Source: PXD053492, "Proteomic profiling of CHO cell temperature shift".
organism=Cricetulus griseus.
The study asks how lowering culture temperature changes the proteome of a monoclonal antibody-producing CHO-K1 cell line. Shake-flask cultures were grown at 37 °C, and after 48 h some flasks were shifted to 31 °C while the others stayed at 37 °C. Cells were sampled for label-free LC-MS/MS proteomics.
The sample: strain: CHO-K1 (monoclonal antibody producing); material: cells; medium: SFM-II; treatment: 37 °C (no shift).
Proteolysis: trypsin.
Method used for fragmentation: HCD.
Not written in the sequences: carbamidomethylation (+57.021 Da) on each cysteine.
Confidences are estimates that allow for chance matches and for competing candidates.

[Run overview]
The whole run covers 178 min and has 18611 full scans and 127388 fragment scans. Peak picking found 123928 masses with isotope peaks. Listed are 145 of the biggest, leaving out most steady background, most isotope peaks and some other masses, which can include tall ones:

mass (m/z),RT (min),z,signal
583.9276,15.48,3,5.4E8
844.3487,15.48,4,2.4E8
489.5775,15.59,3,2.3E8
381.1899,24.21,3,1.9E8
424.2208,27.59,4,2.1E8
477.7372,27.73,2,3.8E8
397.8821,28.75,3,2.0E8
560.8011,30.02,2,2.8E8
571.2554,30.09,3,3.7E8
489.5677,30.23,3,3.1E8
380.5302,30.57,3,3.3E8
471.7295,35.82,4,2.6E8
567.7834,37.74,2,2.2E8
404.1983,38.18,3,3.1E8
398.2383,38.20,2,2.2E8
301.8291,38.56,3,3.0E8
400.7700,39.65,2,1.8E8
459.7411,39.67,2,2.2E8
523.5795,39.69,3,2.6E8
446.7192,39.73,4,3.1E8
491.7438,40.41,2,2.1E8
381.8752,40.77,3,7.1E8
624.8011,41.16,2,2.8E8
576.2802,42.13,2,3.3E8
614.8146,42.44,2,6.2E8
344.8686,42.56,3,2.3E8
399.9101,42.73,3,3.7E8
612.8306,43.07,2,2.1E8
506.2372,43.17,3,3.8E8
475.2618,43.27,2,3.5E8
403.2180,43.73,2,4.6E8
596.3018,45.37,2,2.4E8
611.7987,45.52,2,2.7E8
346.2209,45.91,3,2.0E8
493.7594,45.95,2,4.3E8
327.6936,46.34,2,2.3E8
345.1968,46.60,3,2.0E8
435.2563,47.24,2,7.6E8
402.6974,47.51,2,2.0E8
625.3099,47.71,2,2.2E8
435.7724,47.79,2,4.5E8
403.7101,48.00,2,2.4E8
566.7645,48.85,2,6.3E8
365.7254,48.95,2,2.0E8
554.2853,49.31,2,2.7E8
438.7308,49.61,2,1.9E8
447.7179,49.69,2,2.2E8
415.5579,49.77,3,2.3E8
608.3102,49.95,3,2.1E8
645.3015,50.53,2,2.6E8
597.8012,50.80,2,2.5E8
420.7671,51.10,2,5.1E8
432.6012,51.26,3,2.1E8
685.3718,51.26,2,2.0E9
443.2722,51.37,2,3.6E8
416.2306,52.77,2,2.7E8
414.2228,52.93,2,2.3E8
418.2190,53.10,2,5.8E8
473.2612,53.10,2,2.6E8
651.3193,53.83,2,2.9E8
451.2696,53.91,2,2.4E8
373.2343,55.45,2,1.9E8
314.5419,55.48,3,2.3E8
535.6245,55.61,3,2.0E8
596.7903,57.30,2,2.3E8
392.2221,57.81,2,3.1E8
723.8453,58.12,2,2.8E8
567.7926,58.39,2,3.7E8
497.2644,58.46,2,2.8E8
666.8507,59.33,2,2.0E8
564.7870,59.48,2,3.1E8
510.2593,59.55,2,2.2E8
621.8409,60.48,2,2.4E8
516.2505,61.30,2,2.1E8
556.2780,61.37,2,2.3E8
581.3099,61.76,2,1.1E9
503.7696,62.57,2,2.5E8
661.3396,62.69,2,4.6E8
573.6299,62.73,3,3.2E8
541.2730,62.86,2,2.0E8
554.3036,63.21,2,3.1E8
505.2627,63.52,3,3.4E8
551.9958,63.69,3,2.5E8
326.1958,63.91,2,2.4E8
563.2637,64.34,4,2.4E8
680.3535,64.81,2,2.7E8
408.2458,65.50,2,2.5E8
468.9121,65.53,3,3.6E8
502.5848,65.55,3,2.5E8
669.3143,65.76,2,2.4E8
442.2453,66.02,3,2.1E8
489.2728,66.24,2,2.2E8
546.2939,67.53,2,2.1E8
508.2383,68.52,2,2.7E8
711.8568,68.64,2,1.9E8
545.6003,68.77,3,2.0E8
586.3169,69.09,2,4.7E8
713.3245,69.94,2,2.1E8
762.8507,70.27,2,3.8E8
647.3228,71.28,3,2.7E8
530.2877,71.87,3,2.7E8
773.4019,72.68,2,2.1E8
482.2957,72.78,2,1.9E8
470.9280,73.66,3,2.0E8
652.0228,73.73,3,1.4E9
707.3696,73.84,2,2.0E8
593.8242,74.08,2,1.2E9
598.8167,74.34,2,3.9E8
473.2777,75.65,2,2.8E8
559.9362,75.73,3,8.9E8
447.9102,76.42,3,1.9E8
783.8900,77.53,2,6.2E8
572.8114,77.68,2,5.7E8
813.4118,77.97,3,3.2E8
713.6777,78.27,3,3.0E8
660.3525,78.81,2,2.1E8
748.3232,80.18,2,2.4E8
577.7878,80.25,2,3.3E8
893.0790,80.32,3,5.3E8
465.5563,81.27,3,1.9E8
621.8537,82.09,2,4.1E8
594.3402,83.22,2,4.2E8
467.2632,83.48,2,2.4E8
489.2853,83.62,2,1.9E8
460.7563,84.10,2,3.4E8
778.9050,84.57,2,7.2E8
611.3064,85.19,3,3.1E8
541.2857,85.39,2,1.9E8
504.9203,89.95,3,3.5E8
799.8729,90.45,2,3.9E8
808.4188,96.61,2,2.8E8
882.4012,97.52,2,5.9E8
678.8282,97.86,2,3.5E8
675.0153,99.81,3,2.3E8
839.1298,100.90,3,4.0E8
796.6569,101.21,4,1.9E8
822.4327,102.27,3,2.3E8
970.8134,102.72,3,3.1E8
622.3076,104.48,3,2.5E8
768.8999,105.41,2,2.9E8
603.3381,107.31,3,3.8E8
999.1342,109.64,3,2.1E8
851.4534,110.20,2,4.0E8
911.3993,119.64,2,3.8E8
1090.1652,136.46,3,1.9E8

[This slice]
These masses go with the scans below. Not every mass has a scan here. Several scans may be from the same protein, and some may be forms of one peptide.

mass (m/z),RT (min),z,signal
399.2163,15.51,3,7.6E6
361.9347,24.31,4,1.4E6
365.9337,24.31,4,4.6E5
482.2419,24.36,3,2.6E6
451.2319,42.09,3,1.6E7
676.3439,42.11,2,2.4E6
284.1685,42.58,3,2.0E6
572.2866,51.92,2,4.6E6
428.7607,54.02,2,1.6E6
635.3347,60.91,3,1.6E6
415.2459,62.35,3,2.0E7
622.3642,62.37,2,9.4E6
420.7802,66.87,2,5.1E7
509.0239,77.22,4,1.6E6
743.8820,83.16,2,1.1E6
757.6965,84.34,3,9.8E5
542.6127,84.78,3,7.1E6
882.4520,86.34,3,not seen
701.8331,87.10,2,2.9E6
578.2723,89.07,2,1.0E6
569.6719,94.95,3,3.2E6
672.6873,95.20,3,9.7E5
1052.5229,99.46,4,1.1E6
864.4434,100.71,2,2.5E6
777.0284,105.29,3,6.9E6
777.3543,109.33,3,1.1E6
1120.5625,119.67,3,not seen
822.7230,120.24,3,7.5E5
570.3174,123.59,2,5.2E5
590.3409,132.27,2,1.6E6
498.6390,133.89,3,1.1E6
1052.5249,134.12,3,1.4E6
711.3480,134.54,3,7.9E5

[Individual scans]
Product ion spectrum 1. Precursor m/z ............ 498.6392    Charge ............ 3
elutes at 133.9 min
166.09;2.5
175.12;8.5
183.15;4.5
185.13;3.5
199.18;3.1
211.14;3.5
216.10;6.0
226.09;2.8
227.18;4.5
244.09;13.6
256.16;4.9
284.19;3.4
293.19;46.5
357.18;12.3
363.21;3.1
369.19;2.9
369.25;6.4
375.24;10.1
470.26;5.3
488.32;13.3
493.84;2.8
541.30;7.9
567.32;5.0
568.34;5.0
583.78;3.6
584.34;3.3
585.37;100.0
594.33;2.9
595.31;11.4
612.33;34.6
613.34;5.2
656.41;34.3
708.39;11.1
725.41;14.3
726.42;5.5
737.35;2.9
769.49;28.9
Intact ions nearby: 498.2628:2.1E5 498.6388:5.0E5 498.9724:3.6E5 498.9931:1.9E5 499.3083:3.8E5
Matched peaks:
175.12	y1 +R
375.24	y3 +TV
488.32	y4 +L
585.37	y5 +P
293.19	y5(2+)
656.41	y6 +A
769.49	y7 +L
244.09	b2 +NE
357.18	b3 +I
470.26	b4 +L
541.30	b5 +A
612.33	b6 +A
725.41	b7 +I
568.34	y5-NH3
284.19	y5-H2O(2+)
595.31	b6-NH3
708.39	b7-NH3
216.10	a2
584.34	a6
183.15	PL-CO internal
185.13	LA internal
199.18	IL-CO internal
211.14	PL internal
227.18	IL internal
256.16	LAA internal
369.25	ILAA internal
Sequence: NEILAAILAPLTVR
Chance of being right: 0.99
Runners-up: nothing close
From: Alpha-ketoglutarate-dependent dioxygenase FTO (I79_003729, G3H0R3)

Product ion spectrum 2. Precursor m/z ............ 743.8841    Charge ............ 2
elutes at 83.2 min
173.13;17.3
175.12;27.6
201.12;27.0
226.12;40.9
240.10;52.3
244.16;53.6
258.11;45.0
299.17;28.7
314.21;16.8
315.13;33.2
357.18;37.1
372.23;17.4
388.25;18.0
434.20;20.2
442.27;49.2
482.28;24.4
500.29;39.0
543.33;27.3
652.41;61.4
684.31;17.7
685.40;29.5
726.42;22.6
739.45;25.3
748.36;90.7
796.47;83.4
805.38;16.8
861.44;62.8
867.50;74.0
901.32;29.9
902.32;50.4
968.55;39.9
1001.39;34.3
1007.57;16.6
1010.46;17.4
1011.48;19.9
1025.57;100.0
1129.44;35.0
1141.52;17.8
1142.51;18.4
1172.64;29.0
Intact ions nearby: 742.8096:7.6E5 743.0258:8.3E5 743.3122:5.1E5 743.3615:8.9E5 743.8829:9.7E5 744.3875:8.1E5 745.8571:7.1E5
Matched peaks:
175.12	y1 +R
442.27	y4 +PLG
652.41	y6 +PL
739.45	y7 +S
796.47	y8 +G
867.50	y9 +A
968.55	y10 +T
1025.57	y11 +G
1172.64	y12 +F
315.13	b4
Sequence: AGADFGTAGSPLPLGR
Chance of being right: 0.99
Runners-up: nothing close
From: Suppressor APC domain-containing protein 2 isoform X3 (Sapcd2, A0A9J7JSS7)

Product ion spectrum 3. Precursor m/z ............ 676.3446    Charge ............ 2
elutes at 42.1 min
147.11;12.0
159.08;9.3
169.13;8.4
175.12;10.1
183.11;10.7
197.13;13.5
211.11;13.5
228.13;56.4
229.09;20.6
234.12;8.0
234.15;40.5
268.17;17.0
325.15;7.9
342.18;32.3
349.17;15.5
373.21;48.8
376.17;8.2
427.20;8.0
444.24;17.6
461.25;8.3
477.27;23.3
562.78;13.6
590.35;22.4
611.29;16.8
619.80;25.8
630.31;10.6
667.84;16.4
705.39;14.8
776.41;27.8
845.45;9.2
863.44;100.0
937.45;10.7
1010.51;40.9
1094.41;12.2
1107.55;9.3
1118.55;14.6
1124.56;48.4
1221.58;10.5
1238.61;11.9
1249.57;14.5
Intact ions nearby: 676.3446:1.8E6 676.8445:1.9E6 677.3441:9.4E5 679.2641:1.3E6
Matched peaks:
147.11	y1 +K
234.15	y2 +S
349.17	y3 +D
477.27	y4 +K
590.35	y5 +I
776.41	y7 +AD
863.44	y8 +S
1010.51	y9 +F
1124.56	y10 +N
562.78	y10(2+)
1238.61	y11 +N
619.80	y11(2+)
228.13	b2 +IN
342.18	b3 +N
1118.55	b10
1221.58	y11-NH3
611.29	y11-NH3(2+)
211.11	b2-NH3
325.15	b3-NH3
667.84	parent-NH3(2+)
159.08	SA internal
229.09	NN internal
444.24	IKDS internal
Sequence: INNFSADIKDSK
Chance of being right: 0.99
Runners-up: nothing close
From: Plastin-3 (PLS3, O88818)

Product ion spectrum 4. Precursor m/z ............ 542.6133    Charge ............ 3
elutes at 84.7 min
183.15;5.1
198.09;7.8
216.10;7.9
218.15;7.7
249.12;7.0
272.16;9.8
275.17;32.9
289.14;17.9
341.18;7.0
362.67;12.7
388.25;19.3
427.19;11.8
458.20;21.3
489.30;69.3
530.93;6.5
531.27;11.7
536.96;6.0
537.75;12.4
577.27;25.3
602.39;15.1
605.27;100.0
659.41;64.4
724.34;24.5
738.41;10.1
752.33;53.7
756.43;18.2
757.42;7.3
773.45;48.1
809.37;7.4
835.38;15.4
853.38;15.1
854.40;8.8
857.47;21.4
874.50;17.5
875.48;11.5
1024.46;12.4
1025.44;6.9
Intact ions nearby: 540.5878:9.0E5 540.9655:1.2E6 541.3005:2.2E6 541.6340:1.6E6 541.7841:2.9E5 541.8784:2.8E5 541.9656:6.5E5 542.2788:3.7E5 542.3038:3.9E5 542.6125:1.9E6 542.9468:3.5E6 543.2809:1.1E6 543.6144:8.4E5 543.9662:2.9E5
Matched peaks:
218.15	y2 +AK
275.17	y3 +G
388.25	y4 +L
489.30	y5 +T
602.39	y6 +L
659.41	y7 +G
773.45	y8 +N
874.50	y9 +T
458.20	b4
605.27	b5 +F
752.33	b6 +F
853.38	b7 +T
427.19	b7(2+)
1024.46	b9 +NG
756.43	y8-NH3
857.47	y9-NH3
835.38	b7-H2O
577.27	a5
724.34	a6
198.09	TN-H2O internal
216.10	TN internal
249.12	FT internal
Sequence: DREGFFTNGLTLGAK
Chance of being right: 0.99
Runners-up: nothing close
From: Profilin (Pfn2, A0A061IKS9)

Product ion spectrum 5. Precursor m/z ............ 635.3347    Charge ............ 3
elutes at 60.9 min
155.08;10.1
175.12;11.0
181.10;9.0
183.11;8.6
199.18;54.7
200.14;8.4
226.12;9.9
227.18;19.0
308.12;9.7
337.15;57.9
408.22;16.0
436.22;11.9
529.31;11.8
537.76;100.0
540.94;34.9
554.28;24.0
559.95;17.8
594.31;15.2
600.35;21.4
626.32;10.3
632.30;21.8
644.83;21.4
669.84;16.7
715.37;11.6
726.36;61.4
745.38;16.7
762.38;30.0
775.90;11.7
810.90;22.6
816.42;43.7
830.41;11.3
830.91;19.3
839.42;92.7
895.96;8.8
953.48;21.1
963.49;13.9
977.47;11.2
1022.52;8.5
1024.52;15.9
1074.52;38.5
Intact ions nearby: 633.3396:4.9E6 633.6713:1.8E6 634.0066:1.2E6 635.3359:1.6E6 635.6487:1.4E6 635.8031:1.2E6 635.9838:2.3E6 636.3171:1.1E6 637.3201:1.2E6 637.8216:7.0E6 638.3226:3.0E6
Matched peaks:
175.12	y1 +R
529.31	y5
600.35	y6 +A
715.37	y7 +D
816.42	y8 +T
953.48	y9 +H
1024.52	y10 +A
626.32	y12(2+) +NL
669.84	y13(2+) +S
762.38	y15(2+) +AN
810.90	y16(2+) +P
540.94	y16(3+)
839.42	y17(2+) +G
559.95	y17(3+)
895.96	y18(2+) +L
227.18	b2 +LL
830.41	y17-H2O(2+)
830.91	y17-NH3(2+)
199.18	a2
155.08	GP internal
226.12	GPA internal
Sequence: LLGPANSNLAHTDAPGSIR
Chance of being right: 0.99
Runners-up: nothing close
From: Nucleoside diphosphate kinase homolog 7 (Nme7, A0A9J7JYC5)

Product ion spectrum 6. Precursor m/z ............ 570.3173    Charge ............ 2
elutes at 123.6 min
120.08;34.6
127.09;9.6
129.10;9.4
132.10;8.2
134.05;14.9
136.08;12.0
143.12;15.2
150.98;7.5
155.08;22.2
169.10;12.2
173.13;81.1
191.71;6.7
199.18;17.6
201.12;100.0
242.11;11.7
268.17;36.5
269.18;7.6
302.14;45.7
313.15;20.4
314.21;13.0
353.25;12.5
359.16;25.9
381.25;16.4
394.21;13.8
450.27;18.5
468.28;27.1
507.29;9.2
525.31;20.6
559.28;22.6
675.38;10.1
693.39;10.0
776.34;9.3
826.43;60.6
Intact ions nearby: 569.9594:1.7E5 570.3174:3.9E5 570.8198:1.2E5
Matched peaks:
134.05	y1 +D
302.14	y3 +PA
359.16	y4 +G
559.28	y6 +LS
826.43	y9 +PGL
201.12	b2 +SL
314.21	b3 +L
468.28	b5 +PG
450.27	b5-H2O
173.13	a2
127.09	PG-CO internal
155.08	PG internal
169.10	PA internal
242.11	SGP internal
268.17	LPG internal
313.15	SGPA internal
381.25	LLPG internal
Sequence: SLLPGLLSGPAD
Chance of being right: 0.99
Runners-up: nothing close
From: Enhancer of mRNA-decapping protein 4 (Edc4, A0A9J7FMR8)

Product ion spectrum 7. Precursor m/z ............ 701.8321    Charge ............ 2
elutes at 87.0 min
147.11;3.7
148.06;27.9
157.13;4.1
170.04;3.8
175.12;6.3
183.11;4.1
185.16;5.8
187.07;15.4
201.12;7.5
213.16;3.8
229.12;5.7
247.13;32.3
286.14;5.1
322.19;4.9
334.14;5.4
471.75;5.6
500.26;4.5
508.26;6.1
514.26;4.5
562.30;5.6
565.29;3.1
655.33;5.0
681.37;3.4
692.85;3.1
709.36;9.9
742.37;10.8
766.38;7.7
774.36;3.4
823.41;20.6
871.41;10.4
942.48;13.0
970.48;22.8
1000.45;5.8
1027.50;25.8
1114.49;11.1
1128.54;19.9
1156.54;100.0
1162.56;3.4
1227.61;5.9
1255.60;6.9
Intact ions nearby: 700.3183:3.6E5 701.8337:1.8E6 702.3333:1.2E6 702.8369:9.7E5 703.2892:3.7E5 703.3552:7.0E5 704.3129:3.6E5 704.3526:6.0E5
Matched peaks:
148.06	y1 +E
247.13	y2 +V
562.30	b4
709.36	b5 +F
766.38	b6 +G
823.41	b7 +G
970.48	b8 +F
1027.50	b9 +G
514.26	b9(2+)
1156.54	b10 +E
1255.60	b11 +V
229.12	y2-H2O
681.37	a5
942.48	a8
1128.54	a10
1227.61	a11
187.07	GE internal
286.14	GEV internal
334.14	FGE internal
Sequence: IREYFGGFGEVE
Chance of being right: 0.99
Runners-up: nothing close
From: Heterogeneous nuclear ribonucleoprotein D0 (Hnrnpd, A0A8C2M4Z4)

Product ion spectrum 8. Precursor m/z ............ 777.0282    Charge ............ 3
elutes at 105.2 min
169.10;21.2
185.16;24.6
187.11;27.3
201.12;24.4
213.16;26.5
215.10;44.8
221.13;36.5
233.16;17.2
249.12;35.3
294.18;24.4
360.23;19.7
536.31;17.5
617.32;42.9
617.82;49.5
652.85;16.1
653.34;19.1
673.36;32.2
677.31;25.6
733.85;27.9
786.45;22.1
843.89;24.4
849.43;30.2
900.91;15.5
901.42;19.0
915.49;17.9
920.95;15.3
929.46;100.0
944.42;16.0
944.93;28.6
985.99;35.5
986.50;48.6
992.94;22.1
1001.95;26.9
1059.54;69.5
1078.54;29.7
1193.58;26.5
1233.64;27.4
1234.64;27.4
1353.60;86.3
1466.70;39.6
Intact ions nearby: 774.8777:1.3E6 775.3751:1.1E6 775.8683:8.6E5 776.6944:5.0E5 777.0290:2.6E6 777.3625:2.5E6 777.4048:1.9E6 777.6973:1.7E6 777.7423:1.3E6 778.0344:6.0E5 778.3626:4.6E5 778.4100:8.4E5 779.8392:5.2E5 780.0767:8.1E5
Matched peaks:
294.18	y2 +FK
536.31	y4 +EL
673.36	y5 +H
786.45	y6 +L
915.49	y7 +E
1078.54	y8 +Y
1193.58	y9 +D
1353.60	y10 +C
677.31	y10(2+)
1466.70	y11 +I
733.85	y11(2+)
843.89	y13(2+) +GY
900.91	y14(2+) +N
944.42	y15(2+) +S
215.10	b2 +VD
992.94	y16-NH3(2+)
187.11	a2
901.42	y14(2+) M+1
944.93	y15(2+) M+1
Sequence: VDLNSNGYICDYELHELFK
Chance of being right: 0.99
Runners-up: nothing close
From: Plastin-3 (PLS3, O88818)

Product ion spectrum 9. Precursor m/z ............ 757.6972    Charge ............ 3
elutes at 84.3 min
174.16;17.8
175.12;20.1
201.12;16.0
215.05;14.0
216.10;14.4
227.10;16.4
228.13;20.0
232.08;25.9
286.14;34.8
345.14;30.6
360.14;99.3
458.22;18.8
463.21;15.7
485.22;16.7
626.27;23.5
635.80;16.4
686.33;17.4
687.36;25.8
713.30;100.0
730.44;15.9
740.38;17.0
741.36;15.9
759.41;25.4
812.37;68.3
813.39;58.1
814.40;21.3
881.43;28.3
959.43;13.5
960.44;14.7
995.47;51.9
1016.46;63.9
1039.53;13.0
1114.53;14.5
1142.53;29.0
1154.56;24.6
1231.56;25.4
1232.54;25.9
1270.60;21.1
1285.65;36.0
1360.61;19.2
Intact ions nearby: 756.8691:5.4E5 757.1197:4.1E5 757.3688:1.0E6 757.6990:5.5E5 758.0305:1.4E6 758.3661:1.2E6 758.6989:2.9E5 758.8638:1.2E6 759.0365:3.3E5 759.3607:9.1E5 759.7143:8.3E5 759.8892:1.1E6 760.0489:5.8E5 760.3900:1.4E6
Matched peaks:
175.12	y1 +R
463.21	y3 +CQ
626.27	y4 +Y
713.30	y5 +S
812.37	y6 +V
959.43	y7 +F
1016.46	y8 +G
1231.56	y10 +SQ
345.14	b3 +SEQ
458.22	b4 +L
960.44	y7 M+1
Sequence: SEQLQQVVQSQGFVSYCQR
Chance of being right: 0.99
Runners-up: nothing close
From: Protein transport protein Sec31A (Sec31a, A0A9J7KCA8)

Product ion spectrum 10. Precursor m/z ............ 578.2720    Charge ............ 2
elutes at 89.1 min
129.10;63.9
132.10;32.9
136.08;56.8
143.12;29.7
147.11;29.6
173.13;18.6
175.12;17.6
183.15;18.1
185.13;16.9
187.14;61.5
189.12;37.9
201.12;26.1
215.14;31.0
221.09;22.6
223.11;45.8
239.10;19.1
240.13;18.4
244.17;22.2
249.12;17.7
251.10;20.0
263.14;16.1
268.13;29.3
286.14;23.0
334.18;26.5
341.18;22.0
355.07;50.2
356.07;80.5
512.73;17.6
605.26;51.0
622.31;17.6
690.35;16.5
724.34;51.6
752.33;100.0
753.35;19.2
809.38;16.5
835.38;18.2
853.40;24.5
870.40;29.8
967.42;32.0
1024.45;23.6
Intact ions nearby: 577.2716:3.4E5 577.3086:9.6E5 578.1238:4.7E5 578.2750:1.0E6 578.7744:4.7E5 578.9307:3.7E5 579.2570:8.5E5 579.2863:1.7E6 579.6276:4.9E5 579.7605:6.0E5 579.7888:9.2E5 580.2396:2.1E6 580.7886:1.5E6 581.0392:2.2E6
Against scan 4, this peptide measures about 470.29 Da lighter. Recurring here: scan 4's b5, b6, b7 and b9. Shifted by that mass: that scan's y6 to 132.10 (y1 here), y7 to 189.12 (y2 here).
Matched peaks:
132.10	y1 +L
189.12	y2 +G
605.26	b5
752.33	b6 +F
853.40	b7 +T
967.42	b8 +N
1024.45	b9 +G
512.73	b9(2+)
286.14	y3-NH3
835.38	b7-H2O
724.34	a6
Sequence: DREGFFTNGL
Chance of being right: 0.99
Runners-up: nothing close
From: Profilin (Pfn2, A0A061IKS9)

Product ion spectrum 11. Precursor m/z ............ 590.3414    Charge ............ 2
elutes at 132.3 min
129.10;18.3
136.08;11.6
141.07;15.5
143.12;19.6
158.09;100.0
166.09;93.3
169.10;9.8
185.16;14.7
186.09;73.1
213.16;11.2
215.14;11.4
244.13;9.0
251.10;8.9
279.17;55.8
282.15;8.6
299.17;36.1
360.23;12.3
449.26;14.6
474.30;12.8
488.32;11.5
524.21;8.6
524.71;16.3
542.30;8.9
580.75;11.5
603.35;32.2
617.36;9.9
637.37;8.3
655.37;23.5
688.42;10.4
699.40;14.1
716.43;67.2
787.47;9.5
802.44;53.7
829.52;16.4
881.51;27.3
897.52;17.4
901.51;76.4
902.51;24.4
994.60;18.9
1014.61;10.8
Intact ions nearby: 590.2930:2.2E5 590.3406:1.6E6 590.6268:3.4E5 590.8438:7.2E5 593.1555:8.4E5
Matched peaks:
166.09	y1 +F
279.17	y2 +L
881.51	y7
994.60	y8 +I
186.09	b2 +NA
299.17	b3 +I
542.30	b5 +DK
655.37	b6 +L
802.44	b7 +F
901.51	b8 +V
1014.61	b9 +L
360.23	y3-H2O
282.15	b3-NH3
637.37	b6-H2O
158.09	a2
185.16	VL-CO internal
213.16	VL internal
244.13	DK internal
488.32	KLFV internal
Sequence: NAIDKLFVLF
Chance of being right: 0.99
Runners-up: nothing close
From: Transaldolase (TALDO1, Q8VI73)

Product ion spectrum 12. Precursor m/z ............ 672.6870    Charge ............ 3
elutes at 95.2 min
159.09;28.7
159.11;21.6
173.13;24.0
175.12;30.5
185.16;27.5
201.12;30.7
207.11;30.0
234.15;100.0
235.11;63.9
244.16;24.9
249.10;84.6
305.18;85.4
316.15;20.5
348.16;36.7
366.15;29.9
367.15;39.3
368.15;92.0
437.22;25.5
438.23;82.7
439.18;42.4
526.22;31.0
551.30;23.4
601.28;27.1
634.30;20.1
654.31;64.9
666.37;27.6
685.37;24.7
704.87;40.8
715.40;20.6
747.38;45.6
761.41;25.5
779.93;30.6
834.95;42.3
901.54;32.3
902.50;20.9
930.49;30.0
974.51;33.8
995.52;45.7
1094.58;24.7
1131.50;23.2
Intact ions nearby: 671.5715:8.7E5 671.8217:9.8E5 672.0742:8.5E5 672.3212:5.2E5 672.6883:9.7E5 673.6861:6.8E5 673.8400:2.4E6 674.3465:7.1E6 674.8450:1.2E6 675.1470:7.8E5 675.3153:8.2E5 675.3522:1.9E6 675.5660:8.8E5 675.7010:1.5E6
Matched peaks:
175.12	y1 +R
995.52	y8
1094.58	y9 +V
704.87	y12(2+) +SQV
761.41	y13(2+) +I
834.95	y14(2+) +F
249.10	b2 +[Gln->pyro-Glu]-QH
348.16	b3 +V
Sequence: [Gln->pyro-Glu]-QHVFISQVVTEKDFLSR
Chance of being right: 0.90
Runners-up: nothing close
From: Protein transport protein Sec31A (Sec31a, A0A9J7KCA8)

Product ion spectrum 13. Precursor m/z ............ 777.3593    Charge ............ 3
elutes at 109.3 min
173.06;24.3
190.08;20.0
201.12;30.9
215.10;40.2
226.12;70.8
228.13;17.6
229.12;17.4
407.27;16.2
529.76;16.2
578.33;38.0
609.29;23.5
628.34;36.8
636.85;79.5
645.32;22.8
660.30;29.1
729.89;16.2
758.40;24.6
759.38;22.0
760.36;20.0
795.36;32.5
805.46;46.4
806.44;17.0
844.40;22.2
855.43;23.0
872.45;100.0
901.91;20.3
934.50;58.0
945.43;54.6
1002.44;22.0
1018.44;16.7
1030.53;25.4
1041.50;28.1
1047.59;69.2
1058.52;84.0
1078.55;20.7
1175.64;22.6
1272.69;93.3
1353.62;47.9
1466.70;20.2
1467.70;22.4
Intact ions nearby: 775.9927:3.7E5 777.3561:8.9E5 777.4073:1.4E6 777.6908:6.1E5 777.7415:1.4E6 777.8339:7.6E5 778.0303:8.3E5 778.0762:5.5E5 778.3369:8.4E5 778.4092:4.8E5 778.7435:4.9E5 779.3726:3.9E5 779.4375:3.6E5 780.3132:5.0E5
Compared with scan 8, the neutral mass is about 0.99 Da heavier. Shared peaks include that scan's b2, y8, y10 and y11.
Matched peaks:
407.27	y3 +LFK
1078.55	y8
1353.62	y10 +CD
1466.70	y11 +I
215.10	b2 +VD
1467.70	y11 M+1
Sequence: VDLNSN[Deamidated]GYICDYELHELFK
Chance of being right: 0.50
Runners-up: VDLN[Deamidated]SNGYICDYELHELFK (confidence 0.15)
From: Plastin-3 (PLS3, O88818), if the peptide is right

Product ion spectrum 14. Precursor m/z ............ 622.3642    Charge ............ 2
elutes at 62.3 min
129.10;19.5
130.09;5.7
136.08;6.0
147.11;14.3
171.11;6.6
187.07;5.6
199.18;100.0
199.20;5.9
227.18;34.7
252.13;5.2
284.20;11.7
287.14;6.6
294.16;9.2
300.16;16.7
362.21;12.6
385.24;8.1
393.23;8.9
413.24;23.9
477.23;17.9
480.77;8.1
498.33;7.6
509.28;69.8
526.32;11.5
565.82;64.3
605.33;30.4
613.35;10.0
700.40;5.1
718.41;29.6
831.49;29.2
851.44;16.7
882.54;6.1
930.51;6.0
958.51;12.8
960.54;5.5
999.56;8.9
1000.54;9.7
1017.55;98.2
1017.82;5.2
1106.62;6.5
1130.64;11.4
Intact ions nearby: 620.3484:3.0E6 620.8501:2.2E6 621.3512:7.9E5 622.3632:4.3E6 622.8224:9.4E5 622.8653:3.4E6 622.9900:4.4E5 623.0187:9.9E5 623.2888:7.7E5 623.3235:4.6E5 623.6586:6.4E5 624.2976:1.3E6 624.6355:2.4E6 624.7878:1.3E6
Matched peaks:
147.11	y1 +K
362.21	y3 +NT
477.23	y4 +D
605.33	y5 +K
718.41	y6 +L
831.49	y7 +L
960.54	y8 +E
480.77	y8(2+)
1017.55	y9 +G
509.28	y9(2+)
1130.64	y10 +L
565.82	y10(2+)
227.18	b2 +LL
284.20	b3 +G
413.24	b4 +E
526.32	b5 +L
882.54	b8 +LKD
129.10	y1-H2O
130.09	y1-NH3
294.16	y5-H2O(2+)
700.40	y6-H2O
999.56	y9-H2O
1000.54	y9-NH3
199.18	a2
385.24	a4
498.33	a5
613.35	parent-H2O(2+)
171.11	LG internal
187.07	GE internal
300.16	LGE internal
Sequence: LLGELLKDNTK
Chance of being right: 0.99
Runners-up: nothing close
From: Transaldolase (TALDO1, Q8VI73)

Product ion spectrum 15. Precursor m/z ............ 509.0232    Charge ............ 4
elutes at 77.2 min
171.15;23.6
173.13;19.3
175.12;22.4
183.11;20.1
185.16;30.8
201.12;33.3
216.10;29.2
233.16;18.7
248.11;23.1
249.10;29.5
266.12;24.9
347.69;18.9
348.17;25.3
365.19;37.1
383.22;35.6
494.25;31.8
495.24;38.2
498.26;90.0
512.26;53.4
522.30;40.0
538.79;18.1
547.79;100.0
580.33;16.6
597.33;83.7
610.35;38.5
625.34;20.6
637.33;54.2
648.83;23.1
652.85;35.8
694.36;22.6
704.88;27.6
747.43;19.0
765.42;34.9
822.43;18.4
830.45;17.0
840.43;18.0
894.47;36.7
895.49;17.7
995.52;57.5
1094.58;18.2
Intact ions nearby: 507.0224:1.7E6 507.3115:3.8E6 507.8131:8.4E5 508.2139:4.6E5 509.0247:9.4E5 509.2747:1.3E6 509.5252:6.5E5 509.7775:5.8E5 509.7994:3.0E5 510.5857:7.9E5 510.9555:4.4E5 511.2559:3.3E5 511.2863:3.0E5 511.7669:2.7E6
Compared with scan 12, the neutral mass is about 17.02 Da heavier. Recurring here: scan 12's y1, y8, y9 and y12(2+). Moved by the same mass: that scan's b2 to 266.12, b3 to 365.19.
Matched peaks:
175.12	y1 +R
522.30	y4 +FLS
637.33	y5 +D
765.42	y6 +K
383.22	y6(2+)
894.47	y7 +E
995.52	y8 +T
498.26	y8(2+)
1094.58	y9 +V
547.79	y9(2+)
597.33	y10(2+) +V
704.88	y12(2+) +SQ
266.12	b2 +QH
365.19	b3 +V
512.26	b4 +F
625.34	b5 +I
840.43	b7 +SQ
747.43	y6-H2O
538.79	y9-H2O(2+)
652.85	y11-NH3(2+)
248.11	b2-H2O
249.10	b2-NH3
348.17	b3-NH3
494.25	b4-H2O
495.24	b4-NH3
694.36	b6-H2O
347.69	b6-H2O(2+)
822.43	b7-H2O
173.13	IS-CO internal
183.11	IS-H2O internal
201.12	IS internal
216.10	SQ internal
Sequence: QHVFISQVVTEKDFLSR
Chance of being right: 0.99
Runners-up: nothing close
From: Protein transport protein Sec31A (Sec31a, A0A9J7KCA8)

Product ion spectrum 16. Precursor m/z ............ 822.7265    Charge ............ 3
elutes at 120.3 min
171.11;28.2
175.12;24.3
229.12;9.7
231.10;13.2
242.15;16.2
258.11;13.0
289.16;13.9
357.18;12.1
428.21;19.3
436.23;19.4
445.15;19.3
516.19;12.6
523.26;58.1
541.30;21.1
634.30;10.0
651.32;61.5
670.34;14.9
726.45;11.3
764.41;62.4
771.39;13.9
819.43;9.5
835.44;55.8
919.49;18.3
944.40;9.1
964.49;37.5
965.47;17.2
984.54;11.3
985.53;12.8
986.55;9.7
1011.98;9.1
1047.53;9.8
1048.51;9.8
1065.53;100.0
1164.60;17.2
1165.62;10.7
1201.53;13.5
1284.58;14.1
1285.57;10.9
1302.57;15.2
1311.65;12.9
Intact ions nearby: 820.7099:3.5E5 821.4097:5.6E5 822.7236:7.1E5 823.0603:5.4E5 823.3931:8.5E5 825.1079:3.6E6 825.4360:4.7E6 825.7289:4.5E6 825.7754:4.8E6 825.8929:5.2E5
Matched peaks:
175.12	y1 +R
289.16	y2 +N
436.23	y3 +F
523.26	y4 +S
651.32	y5 +Q
764.41	y6 +L
835.44	y7 +A
964.49	y8 +E
1065.53	y9 +T
1164.60	y10 +V
171.11	b2 +AV
242.15	b3 +A
357.18	b4 +D
428.21	b5 +A
541.30	b6 +L
670.34	b7 +E
771.39	b8 +T
1201.53	b12
1302.57	b13 +T
634.30	y5-NH3
1047.53	y9-H2O
1048.51	y9-NH3
231.10	ET internal
258.11	ADA internal
Sequence: AVADALETGEEDTVTEALQSFNR
Chance of being right: 0.99
Runners-up: nothing close
From: Synembryn (Ric8a, A0A098KXF9)

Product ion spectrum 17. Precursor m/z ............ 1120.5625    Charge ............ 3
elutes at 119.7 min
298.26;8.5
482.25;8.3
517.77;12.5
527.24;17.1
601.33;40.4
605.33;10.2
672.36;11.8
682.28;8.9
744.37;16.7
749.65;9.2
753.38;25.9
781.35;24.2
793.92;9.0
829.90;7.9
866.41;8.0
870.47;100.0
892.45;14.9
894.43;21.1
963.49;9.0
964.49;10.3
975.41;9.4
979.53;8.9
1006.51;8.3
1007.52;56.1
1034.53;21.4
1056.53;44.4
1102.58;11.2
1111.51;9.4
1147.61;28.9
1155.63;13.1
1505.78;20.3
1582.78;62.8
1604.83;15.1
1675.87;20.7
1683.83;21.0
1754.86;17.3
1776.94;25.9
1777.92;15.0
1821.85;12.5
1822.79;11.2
Matched peaks:
601.33	y5
672.36	y6 +A
870.47	y8 +PT
1056.53	y9 +W
1155.63	y10 +V
1582.78	y14
1683.83	y15 +T
1754.86	y16 +A
892.45	b8
963.49	b9 +A
482.25	b9(2+)
1034.53	b10 +A
517.77	b10(2+)
1147.61	b11 +L
1505.78	b14 +TQE
753.38	b14(2+)
1604.83	b15 +V
1675.87	b16 +A
1776.94	b17 +T
744.37	b14-H2O(2+)
793.92	b15-H2O(2+)
527.24	PDSQV internal
964.49	b9 M+1
Sequence: HNTPSLLEAALTQEVATPDSQVWPTAPDITR at M+1
Chance of being right: 0.90
Runners-up: nothing close
From: Enhancer of mRNA-decapping protein 4 (Edc4, A0A9J7FMR8)

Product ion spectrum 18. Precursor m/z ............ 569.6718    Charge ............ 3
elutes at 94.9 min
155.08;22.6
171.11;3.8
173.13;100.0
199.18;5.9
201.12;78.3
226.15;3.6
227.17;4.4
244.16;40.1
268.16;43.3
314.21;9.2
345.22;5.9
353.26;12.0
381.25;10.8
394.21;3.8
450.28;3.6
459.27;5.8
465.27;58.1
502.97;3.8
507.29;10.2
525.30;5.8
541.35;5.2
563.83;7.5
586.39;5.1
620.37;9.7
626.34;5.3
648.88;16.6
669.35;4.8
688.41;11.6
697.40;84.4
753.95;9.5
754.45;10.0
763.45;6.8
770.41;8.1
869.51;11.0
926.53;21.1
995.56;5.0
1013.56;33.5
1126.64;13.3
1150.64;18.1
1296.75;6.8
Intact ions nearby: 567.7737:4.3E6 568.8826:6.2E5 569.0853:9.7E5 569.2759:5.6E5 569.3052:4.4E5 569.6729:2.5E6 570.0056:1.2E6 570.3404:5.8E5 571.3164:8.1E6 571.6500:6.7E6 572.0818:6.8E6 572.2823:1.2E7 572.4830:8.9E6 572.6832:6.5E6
Relative to scan 6, this peptide measures about 567.37 Da heavier. Recurring here: scan 6's b2 and b3. Shifted by that mass: that scan's y3 to 869.51 (y8 here), y4 to 926.53 (y9 here), y6 to 1126.64 (y11 here).
Matched peaks:
244.16	y2 +PK
345.22	y3 +T
586.39	y5 +KL
869.51	y8 +PAD
926.53	y9 +G
1013.56	y10 +S
507.29	y10(2+)
1126.64	y11 +L
563.83	y11(2+)
620.37	y12(2+) +L
1296.75	y13 +G
648.88	y13(2+)
697.40	y14(2+) +P
465.27	y14(3+)
753.95	y15(2+) +L
502.97	y15(3+)
201.12	b2 +SL
314.21	b3 +L
226.15	y2-H2O
754.45	y7-H2O
995.56	y10-H2O
688.41	y14-H2O(2+)
450.28	b5-H2O
173.13	a2
155.08	PG internal
171.11	GL internal
199.18	LL-CO internal
227.17	LL internal
268.16	LPG internal
381.25	LLPG internal
525.30	PADKL internal
Sequence: SLLPGLLSGPADKLTPK
Chance of being right: 0.99
Runners-up: nothing close
From: Enhancer of mRNA-decapping protein 4 (Edc4, A0A9J7FMR8)

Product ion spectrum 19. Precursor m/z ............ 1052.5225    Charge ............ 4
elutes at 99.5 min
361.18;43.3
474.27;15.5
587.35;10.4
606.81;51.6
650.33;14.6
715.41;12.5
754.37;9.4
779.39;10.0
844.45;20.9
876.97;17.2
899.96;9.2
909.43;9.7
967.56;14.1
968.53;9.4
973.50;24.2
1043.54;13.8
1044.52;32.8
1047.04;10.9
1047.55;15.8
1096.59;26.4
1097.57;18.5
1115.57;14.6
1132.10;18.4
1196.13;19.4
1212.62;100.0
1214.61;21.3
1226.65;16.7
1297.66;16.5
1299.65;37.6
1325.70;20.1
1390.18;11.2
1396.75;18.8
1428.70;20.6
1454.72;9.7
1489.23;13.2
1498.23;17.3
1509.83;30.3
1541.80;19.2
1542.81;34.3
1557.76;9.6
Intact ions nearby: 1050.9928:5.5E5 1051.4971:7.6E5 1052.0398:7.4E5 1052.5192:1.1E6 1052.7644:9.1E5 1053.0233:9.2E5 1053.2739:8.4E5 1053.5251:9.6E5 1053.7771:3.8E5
Matched peaks:
361.18	y3 +GER
474.27	y4 +L
587.35	y5 +L
715.41	y6 +Q
844.45	y7 +E
973.50	y8 +E
1044.52	y9 +A
1115.57	y10 +A
1212.62	y11 +P
606.81	y11(2+)
1299.65	y12 +S
650.33	y12(2+)
1428.70	y13 +E
1557.76	y14 +E
967.56	b9
1226.65	b12 +GSD
1325.70	b13 +V
1396.75	b14 +A
1509.83	b15 +L
876.97	b17(2+) +KD
1047.04	b20(2+) +PDQ
1096.59	b21(2+) +V
1132.10	b22(2+) +A
1196.13	b23(2+) +Q
1390.18	b27(2+)
1454.72	b28(2+) +E
1498.23	b29(2+) +S
1097.57	y10-H2O
1489.23	b29-H2O(2+)
1047.55	b20(2+) M+1
Sequence: IALALDRVDGSDVALKDPDQVAQSDGEESPAAEEQLLGER
Chance of being right: 0.99
Runners-up: nothing close
From: Protein transport protein Sec31A (Sec31a, A0A9J7KCA8)

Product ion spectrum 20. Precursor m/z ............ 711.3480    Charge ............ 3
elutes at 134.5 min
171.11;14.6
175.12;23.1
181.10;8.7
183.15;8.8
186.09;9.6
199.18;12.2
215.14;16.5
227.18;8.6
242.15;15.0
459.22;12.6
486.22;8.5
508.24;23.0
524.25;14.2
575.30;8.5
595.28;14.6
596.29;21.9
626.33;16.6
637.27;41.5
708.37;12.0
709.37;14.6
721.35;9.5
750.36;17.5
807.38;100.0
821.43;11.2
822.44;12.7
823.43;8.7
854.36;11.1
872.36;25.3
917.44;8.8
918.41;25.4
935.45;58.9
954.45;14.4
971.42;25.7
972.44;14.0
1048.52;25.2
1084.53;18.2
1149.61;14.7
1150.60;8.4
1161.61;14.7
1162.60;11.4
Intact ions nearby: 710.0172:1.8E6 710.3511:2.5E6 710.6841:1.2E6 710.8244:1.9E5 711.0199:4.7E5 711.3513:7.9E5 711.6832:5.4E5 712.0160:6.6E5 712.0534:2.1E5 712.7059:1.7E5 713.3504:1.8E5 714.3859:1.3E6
Matched peaks:
175.12	y1 +R
508.24	y4 +MMA
637.27	y5 +E
750.36	y6 +L
807.38	y7 +G
935.45	y8 +Q
1048.52	y9 +L
1161.61	y10 +L
486.22	b4
872.36	b7 +EQE
971.42	b8 +V
1084.53	b9 +L
917.44	y8-H2O
918.41	y8-NH3
459.22	y8-H2O(2+)
854.36	b7-H2O
215.14	a2
171.11	GL internal
186.09	QG internal
199.18	LL-CO internal
227.18	LL internal
242.15	LQ internal
Sequence: ELDQEQEVLLQGLEMMAR
Chance of being right: 0.99
Runners-up: nothing close
From: Suppressor APC domain-containing protein 2 isoform X3 (Sapcd2, A0A9J7JSS7)

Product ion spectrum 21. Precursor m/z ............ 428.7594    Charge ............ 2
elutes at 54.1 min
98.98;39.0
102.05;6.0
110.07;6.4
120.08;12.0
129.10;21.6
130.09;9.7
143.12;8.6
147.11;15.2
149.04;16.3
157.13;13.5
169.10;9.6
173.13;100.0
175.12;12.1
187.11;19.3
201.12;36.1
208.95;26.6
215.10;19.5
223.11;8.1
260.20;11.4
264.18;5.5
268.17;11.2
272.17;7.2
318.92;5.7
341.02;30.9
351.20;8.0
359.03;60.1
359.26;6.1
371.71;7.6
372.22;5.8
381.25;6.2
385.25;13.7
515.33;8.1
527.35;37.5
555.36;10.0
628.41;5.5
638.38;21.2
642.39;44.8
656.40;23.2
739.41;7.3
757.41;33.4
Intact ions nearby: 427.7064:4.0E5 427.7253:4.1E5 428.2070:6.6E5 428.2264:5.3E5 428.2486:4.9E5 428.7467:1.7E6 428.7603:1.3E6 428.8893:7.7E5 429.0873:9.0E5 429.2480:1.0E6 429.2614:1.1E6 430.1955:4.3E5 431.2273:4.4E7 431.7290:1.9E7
Matched peaks:
147.11	y1 +K
260.20	y2 +L
359.26	y3 +V
527.35	y5 +PA
264.18	y5(2+)
656.40	y6 +E
201.12	b2 +SL
129.10	y1-H2O
130.09	y1-NH3
638.38	y6-H2O
173.13	a2
268.17	PAV internal
102.05	immonium E
Sequence: SLEPAVLK
Chance of being right: 0.99
Runners-up: nothing close
From: Alpha-ketoglutarate-dependent dioxygenase FTO (I79_003729, G3H0R3)
Another precursor seems to contribute: VDSGLLPR/2 at m/z 428.74, with y1 175.12, b2 215.10, y2 272.17, y3 385.25, y5 555.36, y6 642.39, y7 757.41

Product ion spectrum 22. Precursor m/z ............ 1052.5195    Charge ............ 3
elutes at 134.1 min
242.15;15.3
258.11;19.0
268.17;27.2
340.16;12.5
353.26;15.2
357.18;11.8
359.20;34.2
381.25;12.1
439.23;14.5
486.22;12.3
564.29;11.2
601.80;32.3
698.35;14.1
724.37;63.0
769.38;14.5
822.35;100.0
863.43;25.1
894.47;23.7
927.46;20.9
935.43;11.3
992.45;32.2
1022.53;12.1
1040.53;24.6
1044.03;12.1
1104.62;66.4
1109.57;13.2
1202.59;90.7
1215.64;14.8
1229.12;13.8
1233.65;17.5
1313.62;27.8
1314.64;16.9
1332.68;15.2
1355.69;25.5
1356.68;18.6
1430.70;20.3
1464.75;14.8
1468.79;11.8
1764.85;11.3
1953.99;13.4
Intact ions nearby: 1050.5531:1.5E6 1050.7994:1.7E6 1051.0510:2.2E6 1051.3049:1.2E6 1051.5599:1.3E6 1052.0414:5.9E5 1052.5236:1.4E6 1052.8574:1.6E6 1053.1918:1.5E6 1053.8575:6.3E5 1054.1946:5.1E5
Matched peaks:
359.20	y3 +PSR
822.35	y7
935.43	y8 +L
992.45	y9 +G
1202.59	y11 +PL
601.80	y11(2+)
1430.70	y13 +VE
340.16	b4
439.23	b5 +V
698.35	b8 +STA
769.38	b9 +A
927.46	b11 +SA
1040.53	b12 +L
1355.69	b15 +SLD
1953.99	b20
724.37	y7-H3PO4
894.47	y9-H3PO4
1104.62	y11-H3PO4
1233.65	y12-H3PO4
1313.62	y12-H2O
1022.53	b12-H2O
1109.57	b13-H2O
242.15	LQ internal
258.11	QE internal
268.17	PLG internal
357.18	DLQ internal
381.25	PLGL internal
486.22	DLQE internal
Sequence: GPGQVSTAASALSLDLQEVEPLGLPQAS[Phospho]PSR
Chance of being right: 0.98
Runners-up: nothing close
From: Enhancer of mRNA-decapping protein 4 (Edc4, A0A9J7FMR8)

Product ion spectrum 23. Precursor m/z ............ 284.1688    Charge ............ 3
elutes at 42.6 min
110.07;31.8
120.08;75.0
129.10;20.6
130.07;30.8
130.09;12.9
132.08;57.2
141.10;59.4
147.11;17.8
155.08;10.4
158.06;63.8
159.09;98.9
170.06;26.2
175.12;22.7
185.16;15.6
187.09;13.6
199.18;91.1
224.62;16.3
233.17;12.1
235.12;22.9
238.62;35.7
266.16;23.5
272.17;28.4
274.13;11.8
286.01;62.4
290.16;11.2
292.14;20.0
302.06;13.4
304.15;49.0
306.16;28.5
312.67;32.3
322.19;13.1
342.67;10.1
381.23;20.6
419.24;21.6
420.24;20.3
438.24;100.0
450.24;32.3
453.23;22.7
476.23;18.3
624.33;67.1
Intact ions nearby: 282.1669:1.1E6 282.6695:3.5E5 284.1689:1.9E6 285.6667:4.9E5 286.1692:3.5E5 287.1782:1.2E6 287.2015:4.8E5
Matched peaks:
147.11	y1 +K
381.23	y3 +PH
438.24	y4 +G
624.33	y5 +W
312.67	y5(2+)
129.10	y1-H2O
130.09	y1-NH3
266.16	y2-H2O
420.24	y4-H2O
304.15	y5-NH3(2+)
199.18	a2
292.14	GPH internal
110.07	immonium H
159.09	immonium W
Sequence: LIWGPHK
Chance of being right: 0.99
Runners-up: nothing close
From: Protein transport protein Sec31A (Sec31a, A0A9J7KCA8)

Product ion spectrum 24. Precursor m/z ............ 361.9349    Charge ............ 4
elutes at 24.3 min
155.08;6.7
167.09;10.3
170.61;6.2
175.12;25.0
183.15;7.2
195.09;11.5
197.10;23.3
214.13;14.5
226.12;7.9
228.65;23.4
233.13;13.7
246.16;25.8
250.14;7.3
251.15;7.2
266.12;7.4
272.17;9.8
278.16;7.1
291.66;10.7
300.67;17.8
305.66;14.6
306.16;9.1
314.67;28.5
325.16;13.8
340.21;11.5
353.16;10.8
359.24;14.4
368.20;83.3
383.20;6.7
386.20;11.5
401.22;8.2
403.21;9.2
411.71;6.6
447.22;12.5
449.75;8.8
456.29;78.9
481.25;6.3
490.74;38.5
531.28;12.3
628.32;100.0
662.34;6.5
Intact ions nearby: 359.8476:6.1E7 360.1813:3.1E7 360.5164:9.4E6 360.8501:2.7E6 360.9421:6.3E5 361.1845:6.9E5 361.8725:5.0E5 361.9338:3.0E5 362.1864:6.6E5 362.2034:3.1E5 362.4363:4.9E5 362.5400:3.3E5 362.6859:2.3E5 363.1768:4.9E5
Matched peaks:
175.12	y1 +R
272.17	y2 +P
403.21	y3 +M
531.28	y4 +Q
628.32	y5 +P
314.67	y5(2+)
383.20	y6(2+) +H
411.71	y7(2+) +G
447.22	y8(2+) +A
490.74	y9(2+) +S
214.13	b2 +GR
368.20	b4 +PG
233.13	b5(2+) +P
306.16	y5-NH3(2+)
197.10	b2-NH3
662.34	b8-H2O
340.21	a4
155.08	PG internal
167.09	GH-CO internal
195.09	GH internal
266.12	AGH internal
353.16	SAGH internal
Sequence: GRPGPSAGHPQMPR
Chance of being right: 0.99
Runners-up: nothing close
From: Protein transport protein Sec31A (Sec31a, A0A9J7KCA8)

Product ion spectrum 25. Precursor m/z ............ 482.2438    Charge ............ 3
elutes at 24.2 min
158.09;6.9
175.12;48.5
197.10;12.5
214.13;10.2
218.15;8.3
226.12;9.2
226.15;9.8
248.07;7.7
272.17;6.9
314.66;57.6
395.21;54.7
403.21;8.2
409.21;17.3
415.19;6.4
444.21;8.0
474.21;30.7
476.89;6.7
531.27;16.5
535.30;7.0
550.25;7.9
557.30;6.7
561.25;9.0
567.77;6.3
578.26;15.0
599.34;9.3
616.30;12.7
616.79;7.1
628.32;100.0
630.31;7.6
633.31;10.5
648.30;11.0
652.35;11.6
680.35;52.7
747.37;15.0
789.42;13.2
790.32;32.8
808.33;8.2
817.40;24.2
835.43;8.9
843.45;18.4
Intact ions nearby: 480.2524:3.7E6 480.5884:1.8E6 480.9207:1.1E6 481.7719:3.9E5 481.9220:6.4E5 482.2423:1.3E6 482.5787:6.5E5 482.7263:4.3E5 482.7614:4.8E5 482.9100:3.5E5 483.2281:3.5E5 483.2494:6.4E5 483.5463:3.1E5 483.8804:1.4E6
The same neutral mass as scan 24, at another charge and at about the same time. The peaks in common include scan 24's b2, y1, y2, y4, y5 and y5(2+).
Matched peaks:
175.12	y1 +R
272.17	y2 +P
531.27	y4 +QM
628.32	y5 +P
314.66	y5(2+)
616.30	y12(2+)
214.13	b2 +GR
680.35	b8
817.40	b9 +H
409.21	b9(2+)
158.09	y1-NH3
197.10	b2-NH3
652.35	a8
226.12	PQ internal
Sequence: GRPGPSAGHPQMPR
Chance of being right: 0.99
Runners-up: nothing close
From: Protein transport protein Sec31A (Sec31a, A0A9J7KCA8)

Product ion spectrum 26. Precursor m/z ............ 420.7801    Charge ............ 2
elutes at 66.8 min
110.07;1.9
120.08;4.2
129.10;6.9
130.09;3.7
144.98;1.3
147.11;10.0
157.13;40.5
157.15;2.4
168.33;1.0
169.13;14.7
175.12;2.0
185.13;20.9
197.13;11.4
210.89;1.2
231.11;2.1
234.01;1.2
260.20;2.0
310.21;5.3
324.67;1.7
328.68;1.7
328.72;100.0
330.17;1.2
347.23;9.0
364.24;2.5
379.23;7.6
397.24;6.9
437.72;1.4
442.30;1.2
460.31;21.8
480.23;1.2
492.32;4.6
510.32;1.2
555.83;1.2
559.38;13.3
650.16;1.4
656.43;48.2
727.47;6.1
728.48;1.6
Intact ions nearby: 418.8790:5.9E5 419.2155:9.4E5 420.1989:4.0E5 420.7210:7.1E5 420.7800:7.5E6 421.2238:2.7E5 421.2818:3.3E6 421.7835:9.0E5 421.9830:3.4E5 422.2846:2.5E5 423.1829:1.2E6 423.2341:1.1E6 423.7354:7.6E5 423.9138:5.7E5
Matched peaks:
147.11	y1 +K
260.20	y2 +I
347.23	y3 +S
460.31	y4 +L
559.38	y5 +V
656.43	y6 +P
328.72	y6(2+)
727.47	y7 +A
364.24	y7(2+)
185.13	b2 +LA
129.10	y1-H2O
130.09	y1-NH3
442.30	y4-H2O
157.13	a2
169.13	PV-CO internal
197.13	PV internal
310.21	PVL internal
397.24	PVLS internal
Sequence: LAPVLSIK
Chance of being right: 0.99
Runners-up: nothing close
From: Transaldolase (TALDO1, Q8VI73)

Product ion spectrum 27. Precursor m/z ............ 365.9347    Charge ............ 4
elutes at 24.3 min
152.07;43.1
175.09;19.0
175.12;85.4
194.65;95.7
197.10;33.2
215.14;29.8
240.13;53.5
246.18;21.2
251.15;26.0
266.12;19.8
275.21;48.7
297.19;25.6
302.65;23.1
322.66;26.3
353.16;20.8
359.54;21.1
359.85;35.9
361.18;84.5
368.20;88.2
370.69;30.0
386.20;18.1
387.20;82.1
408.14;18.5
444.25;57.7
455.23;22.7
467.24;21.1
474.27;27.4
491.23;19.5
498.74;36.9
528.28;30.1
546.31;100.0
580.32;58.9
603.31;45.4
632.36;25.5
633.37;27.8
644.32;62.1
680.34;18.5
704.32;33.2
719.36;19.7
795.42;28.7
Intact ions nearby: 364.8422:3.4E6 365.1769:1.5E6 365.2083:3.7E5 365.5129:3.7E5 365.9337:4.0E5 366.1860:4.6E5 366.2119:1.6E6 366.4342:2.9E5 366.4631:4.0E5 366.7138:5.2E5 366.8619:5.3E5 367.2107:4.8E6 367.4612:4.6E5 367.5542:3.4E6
Relative to scan 24, the neutral mass is about 16.00 Da heavier. Recurring here: scan 24's b4 and y1. Shifted by that mass, divided by the ion's charge: scan 24's y5 to 644.32, y5(2+) to 322.66, y9(2+) to 498.74.
Matched peaks:
175.12	y1 +R
644.32	y5
322.66	y5(2+)
498.74	y9(2+)
368.20	b4
580.32	y5-CH4SO
197.10	b2-NH3
266.12	AGH internal
353.16	SAGH internal
Sequence: GRPGPSAGHPQM[Oxidation]PR
Chance of being right: 0.90
Runners-up: nothing close
From: Protein transport protein Sec31A (Sec31a, A0A9J7KCA8)

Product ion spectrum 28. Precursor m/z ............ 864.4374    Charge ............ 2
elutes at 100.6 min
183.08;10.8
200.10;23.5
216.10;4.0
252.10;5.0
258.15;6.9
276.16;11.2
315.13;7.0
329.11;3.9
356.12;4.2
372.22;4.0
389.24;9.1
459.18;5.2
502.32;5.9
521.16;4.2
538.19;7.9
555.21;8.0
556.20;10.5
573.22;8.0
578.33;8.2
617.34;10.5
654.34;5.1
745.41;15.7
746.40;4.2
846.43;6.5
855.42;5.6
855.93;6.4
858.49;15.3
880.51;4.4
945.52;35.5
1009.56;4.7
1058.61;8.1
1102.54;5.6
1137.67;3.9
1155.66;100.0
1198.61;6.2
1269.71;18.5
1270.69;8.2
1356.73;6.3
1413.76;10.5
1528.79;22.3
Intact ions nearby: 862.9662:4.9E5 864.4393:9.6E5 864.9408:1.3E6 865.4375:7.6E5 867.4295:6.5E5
Matched peaks:
276.16	y2 +EK
389.24	y3 +I
502.32	y4 +L
617.34	y5 +D
745.41	y6 +Q
858.49	y7 +L
945.52	y8 +S
1058.61	y9 +L
1155.66	y10 +P
578.33	y10(2+)
1269.71	y11 +N
1356.73	y12 +S
1413.76	y13 +G
1528.79	y14 +D
200.10	b2 +AQ
315.13	b3 +D
459.18	b5 +GS
573.22	b6 +N
258.15	y2-H2O
183.08	b2-NH3
555.21	b6-H2O
556.20	b6-NH3
855.93	parent-NH3(2+)
654.34	PLSLQD internal
Sequence: AQDGSNPLSLQDLIEK
Chance of being right: 0.99
Runners-up: nothing close
From: Protein transport protein Sec31A (Sec31a, A0A9J7KCA8)

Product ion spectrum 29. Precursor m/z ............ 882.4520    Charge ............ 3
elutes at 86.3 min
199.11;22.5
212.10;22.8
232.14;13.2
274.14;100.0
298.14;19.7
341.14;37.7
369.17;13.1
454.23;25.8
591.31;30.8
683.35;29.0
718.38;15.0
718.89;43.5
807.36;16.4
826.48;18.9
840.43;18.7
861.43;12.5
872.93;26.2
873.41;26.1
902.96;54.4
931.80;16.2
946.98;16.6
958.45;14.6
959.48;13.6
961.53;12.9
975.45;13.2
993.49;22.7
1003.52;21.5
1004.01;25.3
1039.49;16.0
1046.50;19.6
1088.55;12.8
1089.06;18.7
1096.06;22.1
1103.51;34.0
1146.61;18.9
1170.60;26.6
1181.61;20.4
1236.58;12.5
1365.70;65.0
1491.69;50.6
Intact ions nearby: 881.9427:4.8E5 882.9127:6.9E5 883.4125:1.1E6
Matched peaks:
826.48	y7
1181.61	y10 +PEE
591.31	y10(2+)
1365.70	y12 +PS
683.35	y12(2+)
902.96	y17(2+)
1096.06	y20(2+) +LCI
212.10	b2 +NP
341.14	b3 +E
454.23	b4 +L
840.43	b7 +LCI
298.14	PAE internal
Sequence: NPELLCIPAEAAPSPEEPERPLSK at M+1
Chance of being right: 0.90
Runners-up: nothing close
From: Suppressor APC domain-containing protein 2 isoform X3 (Sapcd2, A0A9J7JSS7)

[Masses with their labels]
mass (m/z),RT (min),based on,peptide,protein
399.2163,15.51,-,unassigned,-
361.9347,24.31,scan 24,GRPGPSAGHPQMPR,Sec31a
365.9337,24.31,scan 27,GRPGPSAGHPQM[Oxidation]PR,Sec31a
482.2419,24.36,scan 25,GRPGPSAGHPQMPR,Sec31a
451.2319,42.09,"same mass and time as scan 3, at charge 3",INNFSADIKDSK,PLS3
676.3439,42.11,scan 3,INNFSADIKDSK,PLS3
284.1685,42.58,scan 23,LIWGPHK,Sec31a
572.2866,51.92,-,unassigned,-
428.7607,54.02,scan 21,SLEPAVLK,Alpha-ketoglutarate-dependent dioxygenase FTO (G3H0R3)
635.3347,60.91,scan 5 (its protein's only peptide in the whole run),LLGPANSNLAHTDAPGSIR,Nme7 (rests on one peptide)
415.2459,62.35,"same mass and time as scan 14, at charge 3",LLGELLKDNTK,TALDO1
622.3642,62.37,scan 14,LLGELLKDNTK,TALDO1
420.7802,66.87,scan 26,LAPVLSIK,TALDO1
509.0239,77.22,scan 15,QHVFISQVVTEKDFLSR,Sec31a
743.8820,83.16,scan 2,AGADFGTAGSPLPLGR,Sapcd2
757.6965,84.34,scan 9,SEQLQQVVQSQGFVSYCQR,Sec31a
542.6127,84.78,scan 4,DREGFFTNGLTLGAK,Pfn2
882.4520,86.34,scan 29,NPELLCIPAEAAPSPEEPERPLSK at M+1,Sapcd2
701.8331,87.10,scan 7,IREYFGGFGEVE,Hnrnpd
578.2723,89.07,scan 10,DREGFFTNGL,Pfn2
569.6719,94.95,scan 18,SLLPGLLSGPADKLTPK,Edc4
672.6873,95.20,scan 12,[Gln->pyro-Glu]-QHVFISQVVTEKDFLSR,Sec31a
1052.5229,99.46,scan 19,IALALDRVDGSDVALKDPDQVAQSDGEESPAAEEQLLGER,Sec31a
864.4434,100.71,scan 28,AQDGSNPLSLQDLIEK,Sec31a
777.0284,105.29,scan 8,VDLNSNGYICDYELHELFK,PLS3
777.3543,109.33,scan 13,VDLNSN[Deamidated]GYICDYELHELFK (uncertain),"PLS3, if the peptide is right"
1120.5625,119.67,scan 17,HNTPSLLEAALTQEVATPDSQVWPTAPDITR at M+1,Edc4
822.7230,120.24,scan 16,AVADALETGEEDTVTEALQSFNR,Ric8a
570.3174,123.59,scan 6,SLLPGLLSGPAD,Edc4
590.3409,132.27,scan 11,NAIDKLFVLF,TALDO1
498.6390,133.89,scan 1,NEILAAILAPLTVR,Alpha-ketoglutarate-dependent dioxygenase FTO (G3H0R3)
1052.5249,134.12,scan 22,GPGQVSTAASALSLDLQEVEPLGLPQAS[Phospho]PSR,Edc4
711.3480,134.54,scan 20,ELDQEQEVLLQGLEMMAR,Sapcd2

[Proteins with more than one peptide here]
- Scans 1 and 21: 2 peptides of Alpha-ketoglutarate-dependent dioxygenase FTO (I79_003729, G3H0R3). These scans cover residues 355-362 and 429-442 of its 502 residues.
- Scans 2, 20 and 29: 3 peptides of Suppressor APC domain-containing protein 2 isoform X3 (Sapcd2, A0A9J7JSS7). These scans cover residues 156-179, 261-278 and 302-317 of its 419 residues.
- Scans 3 and 8: 2 peptides of Plastin-3 (PLS3, O88818). These scans cover residues 24-42 and 289-300 of its 630 residues. Scan 13 may belong here too.
- Scans 4 and 10: 2 peptides of Profilin (Pfn2, A0A061IKS9). These scans cover residues 55-69 of its 140 residues.
- Scans 6, 17, 18 and 22: 4 peptides of Enhancer of mRNA-decapping protein 4 (Edc4, A0A9J7FMR8). These scans cover residues 697-744 and 824-854 of its 1420 residues.
- Scans 9, 12, 15, 19, 23, 24, 25, 27 and 28: 6 peptides of Protein transport protein Sec31A (Sec31a, A0A9J7KCA8). These scans cover residues 72-78, 425-460, 504-543, 708-723 and 812-825 of its 1250 residues.
- Scans 11, 14 and 26: 3 peptides of Transaldolase (TALDO1, Q8VI73). These scans cover residues 82-91 and 259-277 of its 337 residues.